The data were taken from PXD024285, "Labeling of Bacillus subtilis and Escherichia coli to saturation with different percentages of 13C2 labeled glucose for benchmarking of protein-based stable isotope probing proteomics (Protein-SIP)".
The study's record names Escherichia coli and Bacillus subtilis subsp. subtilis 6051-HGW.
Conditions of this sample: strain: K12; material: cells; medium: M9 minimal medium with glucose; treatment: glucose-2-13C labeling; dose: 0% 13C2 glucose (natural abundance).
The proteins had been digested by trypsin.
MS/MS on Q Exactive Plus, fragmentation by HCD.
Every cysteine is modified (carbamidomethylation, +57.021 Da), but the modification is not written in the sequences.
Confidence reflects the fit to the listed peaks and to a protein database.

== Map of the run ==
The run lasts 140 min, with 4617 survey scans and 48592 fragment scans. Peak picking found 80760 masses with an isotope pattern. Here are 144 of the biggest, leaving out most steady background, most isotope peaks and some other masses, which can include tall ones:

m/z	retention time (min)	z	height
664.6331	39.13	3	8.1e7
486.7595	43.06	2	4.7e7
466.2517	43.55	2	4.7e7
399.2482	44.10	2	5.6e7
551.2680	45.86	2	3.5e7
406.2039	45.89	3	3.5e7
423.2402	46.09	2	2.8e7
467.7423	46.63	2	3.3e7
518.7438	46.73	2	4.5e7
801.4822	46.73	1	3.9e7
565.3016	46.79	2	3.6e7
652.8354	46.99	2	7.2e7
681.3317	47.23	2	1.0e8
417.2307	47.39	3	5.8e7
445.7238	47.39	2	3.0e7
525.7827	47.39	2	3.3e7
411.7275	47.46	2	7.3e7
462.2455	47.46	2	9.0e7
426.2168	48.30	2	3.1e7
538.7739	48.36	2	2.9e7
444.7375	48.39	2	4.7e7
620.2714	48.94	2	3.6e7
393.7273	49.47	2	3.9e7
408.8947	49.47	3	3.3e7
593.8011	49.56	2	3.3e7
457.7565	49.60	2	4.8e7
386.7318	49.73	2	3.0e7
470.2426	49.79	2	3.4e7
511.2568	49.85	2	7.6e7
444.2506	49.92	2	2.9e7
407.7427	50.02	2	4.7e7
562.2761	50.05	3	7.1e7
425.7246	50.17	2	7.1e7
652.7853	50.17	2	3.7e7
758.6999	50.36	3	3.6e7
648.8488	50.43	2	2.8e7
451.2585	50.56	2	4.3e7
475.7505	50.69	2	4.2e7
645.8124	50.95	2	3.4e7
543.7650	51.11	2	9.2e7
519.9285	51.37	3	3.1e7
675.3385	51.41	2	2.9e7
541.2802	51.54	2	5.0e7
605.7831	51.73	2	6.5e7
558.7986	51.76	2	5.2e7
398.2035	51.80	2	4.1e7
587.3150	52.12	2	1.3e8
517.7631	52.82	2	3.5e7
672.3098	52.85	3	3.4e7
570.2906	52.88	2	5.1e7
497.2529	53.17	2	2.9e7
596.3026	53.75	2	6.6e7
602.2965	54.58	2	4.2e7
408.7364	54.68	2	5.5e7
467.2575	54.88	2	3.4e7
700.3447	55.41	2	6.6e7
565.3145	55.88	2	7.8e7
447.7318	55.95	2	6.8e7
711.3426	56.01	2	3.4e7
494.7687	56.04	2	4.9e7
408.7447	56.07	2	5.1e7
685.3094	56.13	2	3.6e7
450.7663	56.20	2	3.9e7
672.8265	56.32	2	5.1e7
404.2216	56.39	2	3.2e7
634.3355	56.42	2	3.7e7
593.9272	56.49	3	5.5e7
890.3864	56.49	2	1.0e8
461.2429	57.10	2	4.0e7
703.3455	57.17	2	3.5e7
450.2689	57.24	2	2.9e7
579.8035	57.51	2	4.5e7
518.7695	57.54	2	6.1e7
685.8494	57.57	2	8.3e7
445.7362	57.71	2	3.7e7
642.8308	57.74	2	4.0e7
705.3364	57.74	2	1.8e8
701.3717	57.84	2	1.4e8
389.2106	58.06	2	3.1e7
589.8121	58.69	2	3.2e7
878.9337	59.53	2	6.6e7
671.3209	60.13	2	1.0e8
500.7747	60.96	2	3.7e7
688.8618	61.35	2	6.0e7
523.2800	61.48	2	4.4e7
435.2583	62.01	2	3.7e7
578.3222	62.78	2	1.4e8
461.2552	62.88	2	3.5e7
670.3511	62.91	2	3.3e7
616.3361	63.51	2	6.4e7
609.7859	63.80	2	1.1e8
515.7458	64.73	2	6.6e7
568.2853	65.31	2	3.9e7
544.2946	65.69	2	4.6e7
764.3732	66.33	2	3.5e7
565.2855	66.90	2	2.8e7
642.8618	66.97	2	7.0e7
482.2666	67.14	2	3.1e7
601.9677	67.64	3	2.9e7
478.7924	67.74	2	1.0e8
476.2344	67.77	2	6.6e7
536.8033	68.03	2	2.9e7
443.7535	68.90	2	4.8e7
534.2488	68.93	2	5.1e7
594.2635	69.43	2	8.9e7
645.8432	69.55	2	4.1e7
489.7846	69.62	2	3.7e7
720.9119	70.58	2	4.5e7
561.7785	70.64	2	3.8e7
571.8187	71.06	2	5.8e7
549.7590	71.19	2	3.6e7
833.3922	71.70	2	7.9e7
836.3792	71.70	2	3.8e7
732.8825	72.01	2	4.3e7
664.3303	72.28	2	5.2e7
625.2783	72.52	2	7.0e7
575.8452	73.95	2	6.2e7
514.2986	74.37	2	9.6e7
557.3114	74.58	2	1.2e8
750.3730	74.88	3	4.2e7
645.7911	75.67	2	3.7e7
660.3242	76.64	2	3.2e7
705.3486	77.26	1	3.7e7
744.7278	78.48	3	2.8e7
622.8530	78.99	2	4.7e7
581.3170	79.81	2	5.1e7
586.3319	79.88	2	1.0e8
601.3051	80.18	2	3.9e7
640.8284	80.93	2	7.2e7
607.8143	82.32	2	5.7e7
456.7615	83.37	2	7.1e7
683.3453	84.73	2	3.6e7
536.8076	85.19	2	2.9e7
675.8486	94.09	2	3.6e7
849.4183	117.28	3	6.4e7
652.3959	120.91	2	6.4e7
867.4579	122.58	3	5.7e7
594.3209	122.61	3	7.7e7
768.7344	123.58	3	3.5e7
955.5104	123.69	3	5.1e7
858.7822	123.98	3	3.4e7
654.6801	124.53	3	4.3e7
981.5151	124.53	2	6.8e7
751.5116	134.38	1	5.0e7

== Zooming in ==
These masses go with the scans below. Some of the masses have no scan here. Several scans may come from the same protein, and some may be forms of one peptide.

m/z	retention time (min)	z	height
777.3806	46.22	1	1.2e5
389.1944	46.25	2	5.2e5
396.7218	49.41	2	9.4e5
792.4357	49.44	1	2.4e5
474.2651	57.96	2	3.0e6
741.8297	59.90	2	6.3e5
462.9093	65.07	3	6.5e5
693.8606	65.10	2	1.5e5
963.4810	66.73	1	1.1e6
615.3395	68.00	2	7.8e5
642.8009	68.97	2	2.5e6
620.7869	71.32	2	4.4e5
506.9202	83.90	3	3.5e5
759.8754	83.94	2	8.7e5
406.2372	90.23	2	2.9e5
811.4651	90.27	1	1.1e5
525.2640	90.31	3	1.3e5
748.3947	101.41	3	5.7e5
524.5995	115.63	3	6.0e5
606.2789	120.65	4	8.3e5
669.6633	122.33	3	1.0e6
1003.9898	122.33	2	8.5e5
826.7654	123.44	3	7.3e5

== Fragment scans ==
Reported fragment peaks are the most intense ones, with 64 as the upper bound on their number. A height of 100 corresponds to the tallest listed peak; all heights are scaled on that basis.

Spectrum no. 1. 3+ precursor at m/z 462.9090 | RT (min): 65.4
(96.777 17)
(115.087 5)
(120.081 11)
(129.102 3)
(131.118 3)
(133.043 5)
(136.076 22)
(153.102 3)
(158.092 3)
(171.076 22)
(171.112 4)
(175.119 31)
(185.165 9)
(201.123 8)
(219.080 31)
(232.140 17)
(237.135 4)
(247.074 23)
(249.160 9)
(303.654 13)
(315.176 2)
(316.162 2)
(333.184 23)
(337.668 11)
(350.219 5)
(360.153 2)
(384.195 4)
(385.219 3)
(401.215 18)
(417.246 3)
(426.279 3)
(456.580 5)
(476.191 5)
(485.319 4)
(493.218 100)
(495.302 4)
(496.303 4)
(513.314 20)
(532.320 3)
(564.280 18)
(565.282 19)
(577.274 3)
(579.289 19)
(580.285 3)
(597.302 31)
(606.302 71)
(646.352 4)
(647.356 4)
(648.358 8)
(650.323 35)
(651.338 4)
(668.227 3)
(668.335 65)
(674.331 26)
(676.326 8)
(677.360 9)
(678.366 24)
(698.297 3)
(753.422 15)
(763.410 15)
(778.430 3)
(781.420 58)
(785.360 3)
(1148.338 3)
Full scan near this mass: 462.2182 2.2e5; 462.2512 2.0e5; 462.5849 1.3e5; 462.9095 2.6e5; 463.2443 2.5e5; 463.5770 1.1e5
Identified fragments: 175.119 [y1]; 232.140 [y2]; 333.184 [y3]; 493.218 [y4]; 606.302 [y5]; 303.654 [y5 2+]; 385.219 [b3]; 597.302 [b5]; 668.335 [b6]; 781.420 [b7]; 158.092 [y1-NH3]; 315.176 [y3-H2O]; 316.162 [y3-NH3]; 476.191 [y4-NH3]; 579.289 [b5-H2O]; 650.323 [b6-H2O]; 763.410 [b7-H2O]; 201.123 [a2]; 753.422 [a7]; 133.043 [imm C(cam)]
Hits:
#1 EVRPDAIICTGR - 0.99

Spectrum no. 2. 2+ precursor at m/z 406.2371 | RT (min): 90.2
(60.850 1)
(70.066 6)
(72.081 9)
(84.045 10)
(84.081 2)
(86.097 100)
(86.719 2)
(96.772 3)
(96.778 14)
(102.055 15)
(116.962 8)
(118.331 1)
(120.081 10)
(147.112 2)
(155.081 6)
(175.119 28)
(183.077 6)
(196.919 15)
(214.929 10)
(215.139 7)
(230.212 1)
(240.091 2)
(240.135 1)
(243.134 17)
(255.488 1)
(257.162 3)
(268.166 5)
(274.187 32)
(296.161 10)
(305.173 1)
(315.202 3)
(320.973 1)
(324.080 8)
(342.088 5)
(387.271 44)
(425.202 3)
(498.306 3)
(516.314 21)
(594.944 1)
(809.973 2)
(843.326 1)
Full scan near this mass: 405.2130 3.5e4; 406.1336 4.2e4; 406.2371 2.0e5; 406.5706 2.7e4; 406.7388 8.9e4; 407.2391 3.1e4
Identified fragments: 175.119 [y1]; 274.187 [y2]; 387.271 [y3]; 516.314 [y4]; 315.202 [y5 2+]; 183.077 [b2]; 296.161 [b3]; 425.202 [b4]; 257.162 [y2-NH3]; 498.306 [y4-H2O]; 84.045 [a1]; 155.081 [a2]; 268.166 [a3]; 215.139 [internal-LE-CO]; 243.134 [internal-LE]; 72.081 [imm V]; 86.097 [imm L/I]; 102.055 [imm E]
Hits:
#1 (-17.03)-QALELVR - 0.99

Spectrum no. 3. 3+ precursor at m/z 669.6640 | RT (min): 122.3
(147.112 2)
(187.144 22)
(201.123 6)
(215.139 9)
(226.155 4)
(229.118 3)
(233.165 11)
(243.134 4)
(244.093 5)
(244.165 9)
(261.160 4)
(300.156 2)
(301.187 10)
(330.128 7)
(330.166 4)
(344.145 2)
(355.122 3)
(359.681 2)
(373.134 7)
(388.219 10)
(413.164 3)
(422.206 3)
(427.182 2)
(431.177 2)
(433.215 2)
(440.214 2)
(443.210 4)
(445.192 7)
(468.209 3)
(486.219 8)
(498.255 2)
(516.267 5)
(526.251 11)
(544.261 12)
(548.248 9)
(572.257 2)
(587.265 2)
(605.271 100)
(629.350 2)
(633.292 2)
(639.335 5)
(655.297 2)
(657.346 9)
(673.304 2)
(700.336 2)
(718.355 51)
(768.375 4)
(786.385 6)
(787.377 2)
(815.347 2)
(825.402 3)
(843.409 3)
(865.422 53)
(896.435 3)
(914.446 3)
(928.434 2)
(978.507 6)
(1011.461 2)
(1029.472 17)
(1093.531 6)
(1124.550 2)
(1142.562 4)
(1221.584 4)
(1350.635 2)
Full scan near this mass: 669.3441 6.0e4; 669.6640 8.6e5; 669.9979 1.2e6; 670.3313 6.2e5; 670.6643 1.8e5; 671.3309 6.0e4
Identified fragments: 147.112 [y1]; 244.165 [y2]; 301.187 [y3]; 388.219 [y4]; 548.248 [y5]; 605.271 [y6]; 718.355 [y7]; 359.681 [y7 2+]; 865.422 [y8]; 433.215 [y8 2+]; 978.507 [y9]; 1093.531 [y10]; 1221.584 [y12]; 1350.635 [y13]; 215.139 [b2]; 330.166 [b3]; 445.192 [b4]; 544.261 [b5]; 657.346 [b6]; 786.385 [b7]; 843.409 [b8]; 914.446 [b9]; 1029.472 [b10]; 1142.562 [b11]; 226.155 [y2-H2O]; 587.265 [y6-H2O]; 427.182 [b4-H2O]; 526.251 [b5-H2O]; 639.335 [b6-H2O]; 768.375 [b7-H2O]; 825.402 [b8-H2O]; 896.435 [b9-H2O]; 1011.461 [b10-H2O]; 1124.550 [b11-H2O]; 187.144 [a2]; 516.267 [a5]; 629.350 [a6]; 201.123 [internal-LD-CO]; 229.118 [internal-LD]; 233.165 [internal-IF-CO]; 243.134 [internal-IE]; 244.093 [internal-GAD]; 261.160 [internal-IF]; 300.156 [internal-IEG]; 330.128 [internal-DDV]; 344.145 [internal-LDD]; 373.134 [internal-EGAD]; 443.210 [internal-LDDV]
Hits:
#1 TLDDVIEGADIFLGCSGPK - 0.99

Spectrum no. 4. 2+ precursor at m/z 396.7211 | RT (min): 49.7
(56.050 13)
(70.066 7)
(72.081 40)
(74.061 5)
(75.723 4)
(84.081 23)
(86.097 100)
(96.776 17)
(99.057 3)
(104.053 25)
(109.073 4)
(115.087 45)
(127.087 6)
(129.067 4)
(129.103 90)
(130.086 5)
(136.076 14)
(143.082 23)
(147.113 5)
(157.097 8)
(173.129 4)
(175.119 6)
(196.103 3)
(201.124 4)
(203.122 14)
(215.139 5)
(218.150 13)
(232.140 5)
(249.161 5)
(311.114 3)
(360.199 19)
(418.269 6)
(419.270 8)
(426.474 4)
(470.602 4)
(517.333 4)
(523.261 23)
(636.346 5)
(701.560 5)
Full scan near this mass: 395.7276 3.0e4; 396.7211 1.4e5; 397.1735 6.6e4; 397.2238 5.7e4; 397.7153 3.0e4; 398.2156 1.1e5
Identified fragments: 175.119 [y1]; 232.140 [y2]; 360.199 [y3]; 523.261 [y4]; 636.346 [y5]; 157.097 [b2]; 129.103 [a2]; 72.081 [imm V]; 86.097 [imm L/I]; 136.076 [imm Y]
Hits:
#1 GVIYQGR - 0.99

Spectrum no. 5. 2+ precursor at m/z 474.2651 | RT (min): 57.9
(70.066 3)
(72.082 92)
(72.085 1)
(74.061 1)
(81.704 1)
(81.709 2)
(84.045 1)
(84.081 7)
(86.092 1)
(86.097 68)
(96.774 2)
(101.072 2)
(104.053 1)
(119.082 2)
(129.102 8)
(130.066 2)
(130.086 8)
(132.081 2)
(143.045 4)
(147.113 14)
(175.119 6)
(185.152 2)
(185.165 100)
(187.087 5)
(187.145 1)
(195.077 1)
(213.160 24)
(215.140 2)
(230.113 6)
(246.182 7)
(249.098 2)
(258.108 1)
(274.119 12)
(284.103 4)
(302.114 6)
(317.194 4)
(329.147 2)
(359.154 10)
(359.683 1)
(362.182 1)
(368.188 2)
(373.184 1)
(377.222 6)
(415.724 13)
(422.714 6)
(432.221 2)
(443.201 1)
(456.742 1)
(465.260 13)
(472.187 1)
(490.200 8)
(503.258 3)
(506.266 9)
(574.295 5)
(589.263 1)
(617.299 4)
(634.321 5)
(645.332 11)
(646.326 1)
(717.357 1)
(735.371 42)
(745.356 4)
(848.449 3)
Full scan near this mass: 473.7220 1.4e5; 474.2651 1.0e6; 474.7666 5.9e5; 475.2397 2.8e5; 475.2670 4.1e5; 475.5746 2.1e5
Identified fragments: 147.113 [y1]; 246.182 [y2]; 377.222 [y3]; 506.266 [y4]; 634.321 [y5]; 735.371 [y6]; 368.188 [y6 2+]; 848.449 [y7]; 213.160 [b2]; 129.102 [y1-H2O]; 130.086 [y1-NH3]; 617.299 [y5-NH3]; 717.357 [y6-H2O]; 415.724 [y7-H2O 2+]; 185.165 [a2]; 465.260 [prec-H2O 2+]; 187.145 [internal-LT-CO]; 215.140 [internal-LT]; 230.113 [internal-TQ]; 258.108 [internal-QE]; 359.154 [internal-TQE]; 490.200 [internal-TQEM]; 72.082 [imm V]; 74.061 [imm T]; 84.045 [imm E-H2O]; 84.081 [imm K-NH3]; 86.097 [imm L/I]; 101.072 [imm Q]; 104.053 [imm M]
Hits:
#1 VLTQEMVK - 0.99
Likely interfering peptide: DWAAADAAR (2+, m/z 473.72): 175.119 [y1]; 302.114 [b2]; 317.194 [y3]; 432.221 [y4]; 503.258 [y5]; 574.295 [y6]; 645.332 [y7]

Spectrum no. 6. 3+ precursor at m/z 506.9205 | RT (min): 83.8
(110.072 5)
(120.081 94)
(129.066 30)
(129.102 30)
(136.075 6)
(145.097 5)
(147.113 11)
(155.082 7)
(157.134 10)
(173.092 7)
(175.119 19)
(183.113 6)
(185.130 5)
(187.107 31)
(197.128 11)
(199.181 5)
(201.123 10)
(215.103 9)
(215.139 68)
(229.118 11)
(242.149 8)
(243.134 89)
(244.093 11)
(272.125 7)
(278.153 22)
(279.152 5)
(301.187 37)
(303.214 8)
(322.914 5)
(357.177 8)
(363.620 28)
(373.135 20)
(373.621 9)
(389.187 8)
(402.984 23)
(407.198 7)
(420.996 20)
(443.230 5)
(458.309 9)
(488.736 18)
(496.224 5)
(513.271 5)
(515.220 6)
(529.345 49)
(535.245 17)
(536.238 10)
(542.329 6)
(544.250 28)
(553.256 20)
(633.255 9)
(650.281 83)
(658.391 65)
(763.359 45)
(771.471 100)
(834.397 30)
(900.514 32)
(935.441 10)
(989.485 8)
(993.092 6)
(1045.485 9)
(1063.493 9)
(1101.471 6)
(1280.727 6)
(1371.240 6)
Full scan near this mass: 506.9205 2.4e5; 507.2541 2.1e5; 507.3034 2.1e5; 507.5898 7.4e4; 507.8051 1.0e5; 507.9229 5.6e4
Identified fragments: 147.113 [y1]; 278.153 [y2]; 407.198 [y3]; 536.238 [y4]; 650.281 [y5]; 763.359 [y6]; 834.397 [y7]; 935.441 [y8]; 1063.493 [y10]; 129.066 [b2]; 242.149 [b3]; 357.177 [b4]; 513.271 [b6]; 129.102 [y1-H2O]; 389.187 [y3-H2O]; 633.255 [y5-NH3]; 1045.485 [y10-H2O]; 272.125 [internal-DVG]; 373.135 [internal-NEE]
Hits:
#1 GALDVGATAINEEMK - 0.99
Likely interfering peptide: IEIEAIAVR (2+, m/z 507.30): 175.119 [y1]; 243.134 [b2]; 458.309 [y4]; 529.345 [y5]; 658.391 [y6]; 771.471 [y7]; 900.514 [y8]

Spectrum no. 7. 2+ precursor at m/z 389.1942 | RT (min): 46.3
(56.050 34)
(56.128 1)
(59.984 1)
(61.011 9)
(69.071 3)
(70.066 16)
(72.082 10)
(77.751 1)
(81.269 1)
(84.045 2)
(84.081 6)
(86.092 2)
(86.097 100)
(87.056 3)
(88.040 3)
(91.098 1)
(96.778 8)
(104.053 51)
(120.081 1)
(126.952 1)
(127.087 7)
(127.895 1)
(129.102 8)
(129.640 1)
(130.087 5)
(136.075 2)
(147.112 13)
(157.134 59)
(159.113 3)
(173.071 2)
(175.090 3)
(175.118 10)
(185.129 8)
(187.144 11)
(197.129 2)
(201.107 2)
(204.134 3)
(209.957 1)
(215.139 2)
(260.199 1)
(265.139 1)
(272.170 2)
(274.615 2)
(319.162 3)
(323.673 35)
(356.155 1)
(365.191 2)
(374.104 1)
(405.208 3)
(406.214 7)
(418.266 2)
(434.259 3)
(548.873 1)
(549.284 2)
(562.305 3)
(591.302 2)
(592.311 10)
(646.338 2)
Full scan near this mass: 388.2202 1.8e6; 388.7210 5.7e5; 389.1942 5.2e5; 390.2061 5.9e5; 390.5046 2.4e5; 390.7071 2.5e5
Identified fragments: 147.112 [y1]; 260.199 [y2]; 434.259 [y4]; 549.284 [y5]; 646.338 [y6]; 323.673 [y6 2+]; 129.102 [y1-H2O]; 130.087 [y1-NH3]; 201.107 [a2]; 70.066 [imm P]; 84.081 [imm K-NH3]; 86.097 [imm L/I]; 88.040 [imm D]; 104.053 [imm M]
Hits:
#1 MPDSSLK - 0.95

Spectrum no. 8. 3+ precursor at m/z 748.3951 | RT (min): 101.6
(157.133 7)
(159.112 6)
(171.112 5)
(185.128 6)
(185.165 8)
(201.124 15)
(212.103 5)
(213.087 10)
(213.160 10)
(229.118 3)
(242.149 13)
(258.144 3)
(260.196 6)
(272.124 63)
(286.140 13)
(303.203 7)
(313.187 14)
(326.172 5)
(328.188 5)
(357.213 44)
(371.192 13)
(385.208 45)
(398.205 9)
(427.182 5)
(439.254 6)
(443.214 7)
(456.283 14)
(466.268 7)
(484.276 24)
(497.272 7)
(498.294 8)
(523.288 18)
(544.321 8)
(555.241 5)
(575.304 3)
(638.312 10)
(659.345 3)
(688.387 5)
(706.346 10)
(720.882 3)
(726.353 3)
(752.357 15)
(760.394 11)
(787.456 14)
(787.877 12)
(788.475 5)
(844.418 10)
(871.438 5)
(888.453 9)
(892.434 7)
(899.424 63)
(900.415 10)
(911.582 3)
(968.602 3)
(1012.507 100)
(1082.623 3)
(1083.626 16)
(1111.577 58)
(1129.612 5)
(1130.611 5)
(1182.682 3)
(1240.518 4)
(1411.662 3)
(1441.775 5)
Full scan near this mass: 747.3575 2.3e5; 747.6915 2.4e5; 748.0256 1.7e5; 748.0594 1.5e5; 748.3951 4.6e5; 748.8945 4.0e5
Identified fragments: nothing assigned
Hits: no confident match
Several fragments fit a peptide of similar m/z: SGLNAENYENFIQTDAAINR (3+, m/z 747.36): 258.144 [b3]; 544.321 [y5]; 659.345 [y6]; 760.394 [y7]; 888.453 [y8]

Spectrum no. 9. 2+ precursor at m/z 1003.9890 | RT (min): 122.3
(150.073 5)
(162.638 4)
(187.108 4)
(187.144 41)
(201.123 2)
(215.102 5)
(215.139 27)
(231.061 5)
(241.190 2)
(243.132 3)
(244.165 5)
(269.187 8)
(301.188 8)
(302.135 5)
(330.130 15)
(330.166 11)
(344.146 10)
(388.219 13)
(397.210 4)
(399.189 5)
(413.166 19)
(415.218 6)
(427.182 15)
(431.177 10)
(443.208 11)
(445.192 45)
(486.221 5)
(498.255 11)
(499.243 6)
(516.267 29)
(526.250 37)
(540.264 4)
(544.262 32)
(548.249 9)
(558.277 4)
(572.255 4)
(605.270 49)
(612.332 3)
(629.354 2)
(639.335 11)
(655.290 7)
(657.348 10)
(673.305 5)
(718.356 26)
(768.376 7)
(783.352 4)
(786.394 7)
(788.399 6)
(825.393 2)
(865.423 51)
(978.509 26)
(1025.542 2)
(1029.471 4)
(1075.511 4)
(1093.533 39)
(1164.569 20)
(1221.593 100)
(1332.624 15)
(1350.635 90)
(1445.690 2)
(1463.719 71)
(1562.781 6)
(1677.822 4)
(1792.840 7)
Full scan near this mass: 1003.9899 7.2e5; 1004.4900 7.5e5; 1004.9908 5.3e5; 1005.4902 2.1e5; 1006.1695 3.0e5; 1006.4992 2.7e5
Same neutral mass as scan 3, at another charge and at about the same time. Shared peaks include that scan's y5, y6, y7, y8, y9, y10, y12 and y13.
Identified fragments: 244.165 [y2]; 301.188 [y3]; 388.219 [y4]; 548.249 [y5]; 605.270 [y6]; 718.356 [y7]; 865.423 [y8]; 978.509 [y9]; 1093.533 [y10]; 1164.569 [y11]; 1221.593 [y12]; 1350.635 [y13]; 1463.719 [y14]; 1562.781 [y15]; 1677.822 [y16]; 1792.840 [y17]; 215.139 [b2]; 330.166 [b3]; 445.192 [b4]; 544.262 [b5]; 657.348 [b6]; 786.394 [b7]; 1029.471 [b10]; 1332.624 [y13-H2O]; 427.182 [b4-H2O]; 526.250 [b5-H2O]; 639.335 [b6-H2O]; 768.376 [b7-H2O]; 825.393 [b8-H2O]; 187.144 [a2]; 516.267 [a5]; 629.354 [a6]; 187.108 [internal-DV-CO]; 215.102 [internal-DV]; 231.061 [internal-DD]; 243.132 [internal-IE]; 330.130 [internal-DDV]; 344.146 [internal-LDD]
Hits:
#1 TLDDVIEGADIFLGCSGPK - 0.99

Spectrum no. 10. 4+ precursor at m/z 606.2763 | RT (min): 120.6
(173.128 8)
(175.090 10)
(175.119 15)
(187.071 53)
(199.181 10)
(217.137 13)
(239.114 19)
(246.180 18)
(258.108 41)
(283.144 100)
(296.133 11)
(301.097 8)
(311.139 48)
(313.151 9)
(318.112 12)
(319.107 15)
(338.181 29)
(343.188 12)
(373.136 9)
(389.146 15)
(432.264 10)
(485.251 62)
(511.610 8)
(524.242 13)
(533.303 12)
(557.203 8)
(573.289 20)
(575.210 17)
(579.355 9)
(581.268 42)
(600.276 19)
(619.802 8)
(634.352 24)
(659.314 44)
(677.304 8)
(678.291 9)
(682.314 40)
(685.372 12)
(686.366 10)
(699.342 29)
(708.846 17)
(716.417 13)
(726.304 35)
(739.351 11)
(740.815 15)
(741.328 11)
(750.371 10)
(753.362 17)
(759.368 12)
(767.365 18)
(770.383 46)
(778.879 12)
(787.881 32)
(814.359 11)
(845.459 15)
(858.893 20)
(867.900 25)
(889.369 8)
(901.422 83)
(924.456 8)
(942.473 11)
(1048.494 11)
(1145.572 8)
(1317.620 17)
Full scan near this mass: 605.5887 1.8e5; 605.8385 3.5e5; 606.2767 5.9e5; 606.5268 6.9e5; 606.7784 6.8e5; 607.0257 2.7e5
Identified fragments: 246.180 [y2]; 173.128 [y3 2+]; 579.355 [y5]; 716.417 [y6]; 845.459 [y7]; 1145.572 [y9]; 573.289 [y9 2+]; 1317.620 [y11]; 659.314 [y11 2+]; 708.846 [y12 2+]; 759.368 [y13 2+]; 787.881 [y14 2+]; 867.900 [y15 2+]; 187.071 [b2]; 258.108 [b3]; 373.136 [b4]; 575.210 [b6]; 726.304 [b20 3+]; 750.371 [y13-H2O 2+]; 778.879 [y14-H2O 2+]; 858.893 [y15-H2O 2+]; 557.203 [b6-H2O]; 301.097 [internal-CGT-H2O]; 318.112 [internal-DAM]; 319.107 [internal-CGT]; 389.146 [internal-ADAM]
Hits:
#1 GEADAMICGTVGDYHEHFSVVK - 0.99

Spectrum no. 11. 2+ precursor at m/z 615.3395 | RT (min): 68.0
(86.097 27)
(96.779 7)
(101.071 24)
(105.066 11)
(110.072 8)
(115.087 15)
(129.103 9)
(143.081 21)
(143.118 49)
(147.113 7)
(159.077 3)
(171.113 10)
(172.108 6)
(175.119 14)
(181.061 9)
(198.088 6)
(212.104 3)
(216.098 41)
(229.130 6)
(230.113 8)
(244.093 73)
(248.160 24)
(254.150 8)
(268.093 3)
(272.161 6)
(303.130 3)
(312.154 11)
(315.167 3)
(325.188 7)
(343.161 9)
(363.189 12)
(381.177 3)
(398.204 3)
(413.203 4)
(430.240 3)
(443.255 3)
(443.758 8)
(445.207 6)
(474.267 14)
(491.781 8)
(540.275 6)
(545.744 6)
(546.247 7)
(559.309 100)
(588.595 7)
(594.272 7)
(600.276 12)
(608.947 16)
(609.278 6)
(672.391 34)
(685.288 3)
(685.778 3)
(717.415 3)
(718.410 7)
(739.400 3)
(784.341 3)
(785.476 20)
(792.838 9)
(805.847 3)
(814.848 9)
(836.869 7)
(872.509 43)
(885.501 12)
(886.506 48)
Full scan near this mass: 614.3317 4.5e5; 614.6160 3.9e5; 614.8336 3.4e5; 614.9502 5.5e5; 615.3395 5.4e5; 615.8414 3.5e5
Identified fragments: 147.113 [y1]; 248.160 [y2]; 363.189 [y3]; 559.309 [y5]; 672.391 [y6]; 785.476 [y7]; 872.509 [y8]; 143.081 [b2]; 230.113 [b3]; 445.207 [b5]; 129.103 [y1-H2O]; 491.781 [y9-H2O 2+]; 212.104 [b3-H2O]; 540.275 [b6-H2O]; 115.087 [a2]; 303.130 [internal-SQS]; 312.154 [internal-PVD]; 413.203 [internal-PVDT]; 86.097 [imm L/I]; 101.071 [imm Q]
Hits:
#1 AASQSIIPVDTK - 0.99

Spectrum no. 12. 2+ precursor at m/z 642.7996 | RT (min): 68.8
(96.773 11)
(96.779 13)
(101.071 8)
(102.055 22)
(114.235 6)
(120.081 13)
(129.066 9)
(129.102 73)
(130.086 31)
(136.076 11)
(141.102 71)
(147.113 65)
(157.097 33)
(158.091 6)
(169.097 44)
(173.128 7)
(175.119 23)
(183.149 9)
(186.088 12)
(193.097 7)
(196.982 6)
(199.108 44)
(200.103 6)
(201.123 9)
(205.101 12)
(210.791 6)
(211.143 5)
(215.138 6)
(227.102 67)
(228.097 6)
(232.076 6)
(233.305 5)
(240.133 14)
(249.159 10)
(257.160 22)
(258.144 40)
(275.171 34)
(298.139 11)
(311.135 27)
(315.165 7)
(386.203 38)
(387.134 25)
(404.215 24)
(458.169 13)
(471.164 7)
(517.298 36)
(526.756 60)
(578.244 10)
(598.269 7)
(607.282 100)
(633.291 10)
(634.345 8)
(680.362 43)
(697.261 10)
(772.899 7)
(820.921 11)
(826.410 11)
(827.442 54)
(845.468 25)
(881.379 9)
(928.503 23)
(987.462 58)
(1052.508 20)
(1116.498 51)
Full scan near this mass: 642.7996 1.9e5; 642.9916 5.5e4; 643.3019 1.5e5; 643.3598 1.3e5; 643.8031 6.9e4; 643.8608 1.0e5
Identified fragments: 147.113 [y1]; 275.171 [y2]; 404.215 [y3]; 517.298 [y4]; 680.362 [y5]; 827.442 [y6]; 987.462 [y7]; 1116.498 [y8]; 607.282 [y9 2+]; 169.097 [b2]; 298.139 [b3]; 458.169 [b4]; 881.379 [b7]; 129.102 [y1-H2O]; 130.086 [y1-NH3]; 257.160 [y2-H2O]; 258.144 [y2-NH3]; 386.203 [y3-H2O]; 598.269 [y9-H2O 2+]; 141.102 [a2]; 199.108 [internal-PE-CO]; 227.102 [internal-PE]; 387.134 [internal-PEC]; 697.261 [internal-PECFY]; 101.071 [imm Q]; 102.055 [imm E]; 120.081 [imm F]; 136.076 [imm Y]
Hits:
#1 APECFYIEQK - 0.99

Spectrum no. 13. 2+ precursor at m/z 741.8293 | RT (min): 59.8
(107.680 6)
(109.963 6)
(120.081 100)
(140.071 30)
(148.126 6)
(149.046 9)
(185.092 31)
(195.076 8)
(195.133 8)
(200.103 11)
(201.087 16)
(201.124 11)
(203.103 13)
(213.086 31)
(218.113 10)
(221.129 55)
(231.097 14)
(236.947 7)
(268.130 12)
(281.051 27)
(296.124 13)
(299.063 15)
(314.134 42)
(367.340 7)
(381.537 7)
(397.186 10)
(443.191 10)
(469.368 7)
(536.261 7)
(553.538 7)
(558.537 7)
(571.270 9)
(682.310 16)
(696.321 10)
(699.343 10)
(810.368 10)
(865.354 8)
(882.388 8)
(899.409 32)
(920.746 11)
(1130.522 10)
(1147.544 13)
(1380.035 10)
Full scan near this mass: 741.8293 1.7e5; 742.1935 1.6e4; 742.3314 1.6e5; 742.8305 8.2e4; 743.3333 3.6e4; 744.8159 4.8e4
Identified fragments: nothing assigned
Hits: unknown

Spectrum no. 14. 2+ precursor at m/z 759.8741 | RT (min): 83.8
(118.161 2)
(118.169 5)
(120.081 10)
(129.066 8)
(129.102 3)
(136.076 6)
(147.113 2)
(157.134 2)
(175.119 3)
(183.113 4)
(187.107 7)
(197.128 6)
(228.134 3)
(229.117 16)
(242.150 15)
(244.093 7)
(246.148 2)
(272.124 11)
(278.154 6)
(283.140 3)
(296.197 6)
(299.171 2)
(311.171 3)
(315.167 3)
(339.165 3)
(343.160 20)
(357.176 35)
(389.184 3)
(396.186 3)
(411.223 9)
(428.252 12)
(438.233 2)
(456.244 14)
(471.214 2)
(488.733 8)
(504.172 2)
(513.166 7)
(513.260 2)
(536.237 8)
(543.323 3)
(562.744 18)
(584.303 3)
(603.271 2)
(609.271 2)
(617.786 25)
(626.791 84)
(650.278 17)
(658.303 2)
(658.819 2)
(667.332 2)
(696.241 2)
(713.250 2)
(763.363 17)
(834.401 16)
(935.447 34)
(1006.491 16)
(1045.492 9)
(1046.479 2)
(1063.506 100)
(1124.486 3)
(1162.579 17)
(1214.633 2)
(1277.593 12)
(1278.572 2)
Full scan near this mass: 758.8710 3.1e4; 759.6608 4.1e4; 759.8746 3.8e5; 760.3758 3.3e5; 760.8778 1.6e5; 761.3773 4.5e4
The same neutral mass as scan 6, in a different charge state and at about the same time. Recurring here: scan 6's y1, y2, y4, y5, y6, y7, y8 and y10.
Identified fragments: 147.113 [y1]; 278.154 [y2]; 536.237 [y4]; 650.278 [y5]; 763.363 [y6]; 834.401 [y7]; 935.447 [y8]; 1006.491 [y9]; 1063.506 [y10]; 1162.579 [y11]; 1277.593 [y12]; 129.066 [b2]; 242.150 [b3]; 357.176 [b4]; 456.244 [b5]; 513.260 [b6]; 584.303 [b7]; 129.102 [y1-H2O]; 389.184 [y3-H2O]; 1045.492 [y10-H2O]; 1046.479 [y10-NH3]; 339.165 [b4-H2O]; 438.233 [b5-H2O]; 667.332 [b8-H2O]; 428.252 [a5]; 228.134 [internal-IN]; 229.117 [internal-LD]; 244.093 [internal-NE]; 272.124 [internal-DVG]; 299.171 [internal-AIN]; 343.160 [internal-DVGA]; 504.172 [internal-NEEM]
Hits:
#1 GALDVGATAINEEMK - 0.99

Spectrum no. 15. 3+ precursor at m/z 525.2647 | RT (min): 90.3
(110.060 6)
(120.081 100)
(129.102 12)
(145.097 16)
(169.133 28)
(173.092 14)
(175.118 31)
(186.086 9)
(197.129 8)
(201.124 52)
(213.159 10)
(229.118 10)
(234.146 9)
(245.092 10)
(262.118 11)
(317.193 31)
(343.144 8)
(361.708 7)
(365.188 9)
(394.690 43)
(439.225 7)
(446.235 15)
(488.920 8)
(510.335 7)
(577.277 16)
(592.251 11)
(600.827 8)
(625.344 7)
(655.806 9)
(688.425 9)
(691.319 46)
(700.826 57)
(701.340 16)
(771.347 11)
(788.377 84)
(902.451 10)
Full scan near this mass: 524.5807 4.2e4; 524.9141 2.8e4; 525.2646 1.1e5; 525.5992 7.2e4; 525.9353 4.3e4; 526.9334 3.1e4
Identified fragments: 175.118 [y1]; 317.193 [y3]; 446.235 [y4]; 577.277 [y5]; 691.319 [y6]; 788.377 [y7]; 394.690 [y7 2+]; 771.347 [y7-NH3]; 343.144 [internal-MPN]
Hits:
#1 GSANILVMPNMEAAR - 0.90

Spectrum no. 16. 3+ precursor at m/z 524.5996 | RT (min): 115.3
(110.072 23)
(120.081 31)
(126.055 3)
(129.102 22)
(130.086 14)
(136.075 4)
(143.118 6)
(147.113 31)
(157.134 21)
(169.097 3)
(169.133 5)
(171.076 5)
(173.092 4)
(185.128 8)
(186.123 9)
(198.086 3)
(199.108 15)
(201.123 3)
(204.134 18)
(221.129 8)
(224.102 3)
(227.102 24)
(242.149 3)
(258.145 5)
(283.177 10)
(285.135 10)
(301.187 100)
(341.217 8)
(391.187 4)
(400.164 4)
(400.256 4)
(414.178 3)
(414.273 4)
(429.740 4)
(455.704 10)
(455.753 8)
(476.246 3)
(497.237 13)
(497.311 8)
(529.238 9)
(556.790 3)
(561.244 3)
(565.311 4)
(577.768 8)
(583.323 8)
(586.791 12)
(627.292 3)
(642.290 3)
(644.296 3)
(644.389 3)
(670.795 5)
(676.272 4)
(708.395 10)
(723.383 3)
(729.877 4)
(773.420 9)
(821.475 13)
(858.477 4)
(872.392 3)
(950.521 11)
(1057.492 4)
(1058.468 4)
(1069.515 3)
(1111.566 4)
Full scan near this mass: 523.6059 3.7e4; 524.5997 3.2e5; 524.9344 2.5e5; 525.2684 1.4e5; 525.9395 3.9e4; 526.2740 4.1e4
Identified fragments: 147.113 [y1]; 204.134 [y2]; 301.187 [y3]; 400.256 [y4]; 497.311 [y5]; 773.420 [y7]; 586.791 [y10 2+]; 129.102 [y1-H2O]; 130.086 [y1-NH3]; 186.123 [y2-H2O]; 283.177 [y3-H2O]; 198.086 [b2-H2O]; 497.237 [b5-H2O]; 391.187 [b7-H2O 2+]; 455.704 [b8-H2O 2+]; 1058.468 [b9-NH3]; 529.238 [b9-H2O 2+]; 577.768 [b10-H2O 2+]; 157.134 [internal-AL-CO]; 185.128 [internal-AL]; 285.135 [internal-FH]; 400.164 [internal-DFH]; 414.178 [internal-FHE]; 561.244 [internal-FHEF]; 110.072 [imm H]; 120.081 [imm F]
Hits:
#1 QSALDFHEFPVPGK - 0.99

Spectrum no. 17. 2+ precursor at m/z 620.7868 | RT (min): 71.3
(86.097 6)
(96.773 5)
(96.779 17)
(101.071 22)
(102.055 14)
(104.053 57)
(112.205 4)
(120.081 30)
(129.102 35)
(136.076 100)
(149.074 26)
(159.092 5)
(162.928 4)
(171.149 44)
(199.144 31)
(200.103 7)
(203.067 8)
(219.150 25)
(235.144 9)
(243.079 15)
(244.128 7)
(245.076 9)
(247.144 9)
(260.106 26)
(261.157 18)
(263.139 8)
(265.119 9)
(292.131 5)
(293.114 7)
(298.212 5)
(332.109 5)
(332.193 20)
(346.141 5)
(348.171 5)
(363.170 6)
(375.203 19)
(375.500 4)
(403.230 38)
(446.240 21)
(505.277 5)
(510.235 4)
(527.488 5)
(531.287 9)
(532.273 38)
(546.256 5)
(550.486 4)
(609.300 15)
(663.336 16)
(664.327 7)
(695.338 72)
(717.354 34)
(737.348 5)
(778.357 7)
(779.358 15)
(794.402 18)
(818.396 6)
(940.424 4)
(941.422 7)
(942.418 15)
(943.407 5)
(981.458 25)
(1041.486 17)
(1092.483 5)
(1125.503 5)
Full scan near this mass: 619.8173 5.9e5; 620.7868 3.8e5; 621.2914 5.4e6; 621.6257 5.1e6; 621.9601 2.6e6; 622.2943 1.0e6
Identified fragments: 505.277 [y4]; 717.354 [y6]; 818.396 [y7]; 981.458 [y8]; 260.106 [b2]; 129.102 [y1-H2O]; 1092.483 [y9-NH3]; 546.256 [y9-H2O 2+]; 243.079 [b2-NH3]; 101.071 [imm Q]; 104.053 [imm M]; 136.076 [imm Y]; 159.092 [imm W]
Hits:
#1 MQYTPDTAWK - 0.90
Likely interfering peptide: FVQAYQSDEVYEAANK (3+, m/z 621.29): 247.144 [b2]; 261.157 [y2]; 332.193 [y3]; 375.203 [b3]; 403.230 [y4]; 446.240 [b4]; 532.273 [y5]; 609.300 [b5]; 695.338 [y6]; 794.402 [y7]; 1125.503 [y10]

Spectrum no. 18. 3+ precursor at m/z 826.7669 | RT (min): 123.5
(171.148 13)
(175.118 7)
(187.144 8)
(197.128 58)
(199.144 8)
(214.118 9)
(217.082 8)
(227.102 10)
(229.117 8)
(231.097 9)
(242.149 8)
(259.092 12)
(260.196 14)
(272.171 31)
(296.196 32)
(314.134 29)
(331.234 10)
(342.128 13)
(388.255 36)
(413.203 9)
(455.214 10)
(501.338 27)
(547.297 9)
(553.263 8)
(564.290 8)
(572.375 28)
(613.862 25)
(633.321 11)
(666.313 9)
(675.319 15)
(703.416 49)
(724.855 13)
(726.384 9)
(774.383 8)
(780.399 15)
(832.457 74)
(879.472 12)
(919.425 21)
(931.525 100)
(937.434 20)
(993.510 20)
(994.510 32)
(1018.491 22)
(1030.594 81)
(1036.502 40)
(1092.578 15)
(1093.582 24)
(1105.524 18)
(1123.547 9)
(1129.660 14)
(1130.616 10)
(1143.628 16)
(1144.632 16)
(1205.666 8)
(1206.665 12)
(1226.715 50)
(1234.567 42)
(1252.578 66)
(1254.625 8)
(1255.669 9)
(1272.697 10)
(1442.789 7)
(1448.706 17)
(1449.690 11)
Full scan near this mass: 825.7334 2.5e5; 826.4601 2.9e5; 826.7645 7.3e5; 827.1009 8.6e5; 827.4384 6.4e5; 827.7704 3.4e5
Identified fragments: 260.196 [y2]; 331.234 [y3]; 388.255 [y4]; 501.338 [y5]; 572.375 [y6]; 703.416 [y7]; 832.457 [y8]; 931.525 [y9]; 1030.594 [y10]; 1129.660 [y11]; 1226.715 [y12]; 613.862 [y12 2+]; 1442.789 [y14]; 259.092 [b2]; 937.434 [b9]; 1036.502 [b10]; 1252.578 [b12]; 675.319 [b13 2+]; 1448.706 [b14]; 724.855 [b14 2+]; 774.383 [b15 2+]; 342.128 [b3-H2O]; 455.214 [b4-H2O]; 919.425 [b9-H2O]; 1018.491 [b10-H2O]; 1105.524 [b11-H2O]; 553.263 [b11-H2O 2+]; 1234.567 [b12-H2O]; 666.313 [b13-H2O 2+]; 231.097 [a2]; 171.148 [internal-VV-CO]; 197.128 [internal-PV]; 199.144 [internal-VV]; 217.082 [internal-SE]; 227.102 [internal-EP]; 229.117 [internal-VE]; 242.149 [internal-AIG]; 296.196 [internal-PVV]; 314.134 [internal-SEP]; 413.203 [internal-VSEP]
Hits:
#1 EETLAQHGAVSEPVVVEMAIGALK - 0.99

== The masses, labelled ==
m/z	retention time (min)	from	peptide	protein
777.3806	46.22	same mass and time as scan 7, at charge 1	MPDSSLK	maeB
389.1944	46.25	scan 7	MPDSSLK	maeB
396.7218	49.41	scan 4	GVIYQGR	maeB
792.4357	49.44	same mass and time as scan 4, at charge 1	GVIYQGR	maeB
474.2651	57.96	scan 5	VLTQEMVK	maeB
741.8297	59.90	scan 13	unknown	-
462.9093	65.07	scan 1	EVRPDAIICTGR	maeB
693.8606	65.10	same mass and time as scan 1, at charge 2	EVRPDAIICTGR	maeB
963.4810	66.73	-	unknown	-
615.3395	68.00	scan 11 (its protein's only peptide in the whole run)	AASQSIIPVDTK	epd (rests on one peptide)
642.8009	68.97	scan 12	APECFYIEQK	maeB
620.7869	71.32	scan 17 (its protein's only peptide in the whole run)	MQYTPDTAWK	feoA (rests on one peptide)
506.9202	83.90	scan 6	GALDVGATAINEEMK	maeB
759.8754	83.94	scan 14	GALDVGATAINEEMK	maeB
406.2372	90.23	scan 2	(-17.03)-QALELVR	maeB
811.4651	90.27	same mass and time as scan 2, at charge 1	(-17.03)-QALELVR	maeB
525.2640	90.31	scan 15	GSANILVMPNMEAAR	maeB
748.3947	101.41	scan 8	unknown	-
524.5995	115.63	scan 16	QSALDFHEFPVPGK	maeB
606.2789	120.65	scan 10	GEADAMICGTVGDYHEHFSVVK	maeB
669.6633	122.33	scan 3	TLDDVIEGADIFLGCSGPK	maeB
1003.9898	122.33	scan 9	TLDDVIEGADIFLGCSGPK	maeB
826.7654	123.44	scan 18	EETLAQHGAVSEPVVVEMAIGALK	pncC

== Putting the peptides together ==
- Scans 1, 2, 3, 4, 5, 6, 7, 9, 10, 12, 14, 15 and 16: 11 peptides of NADP-dependent malic enzyme (maeB, P76558). These scans cover residues 7-20, 140-149, 223-229, 249-275, 300-311, 330-344, 547-568, 650-656 and 683-704 of its 759 residues.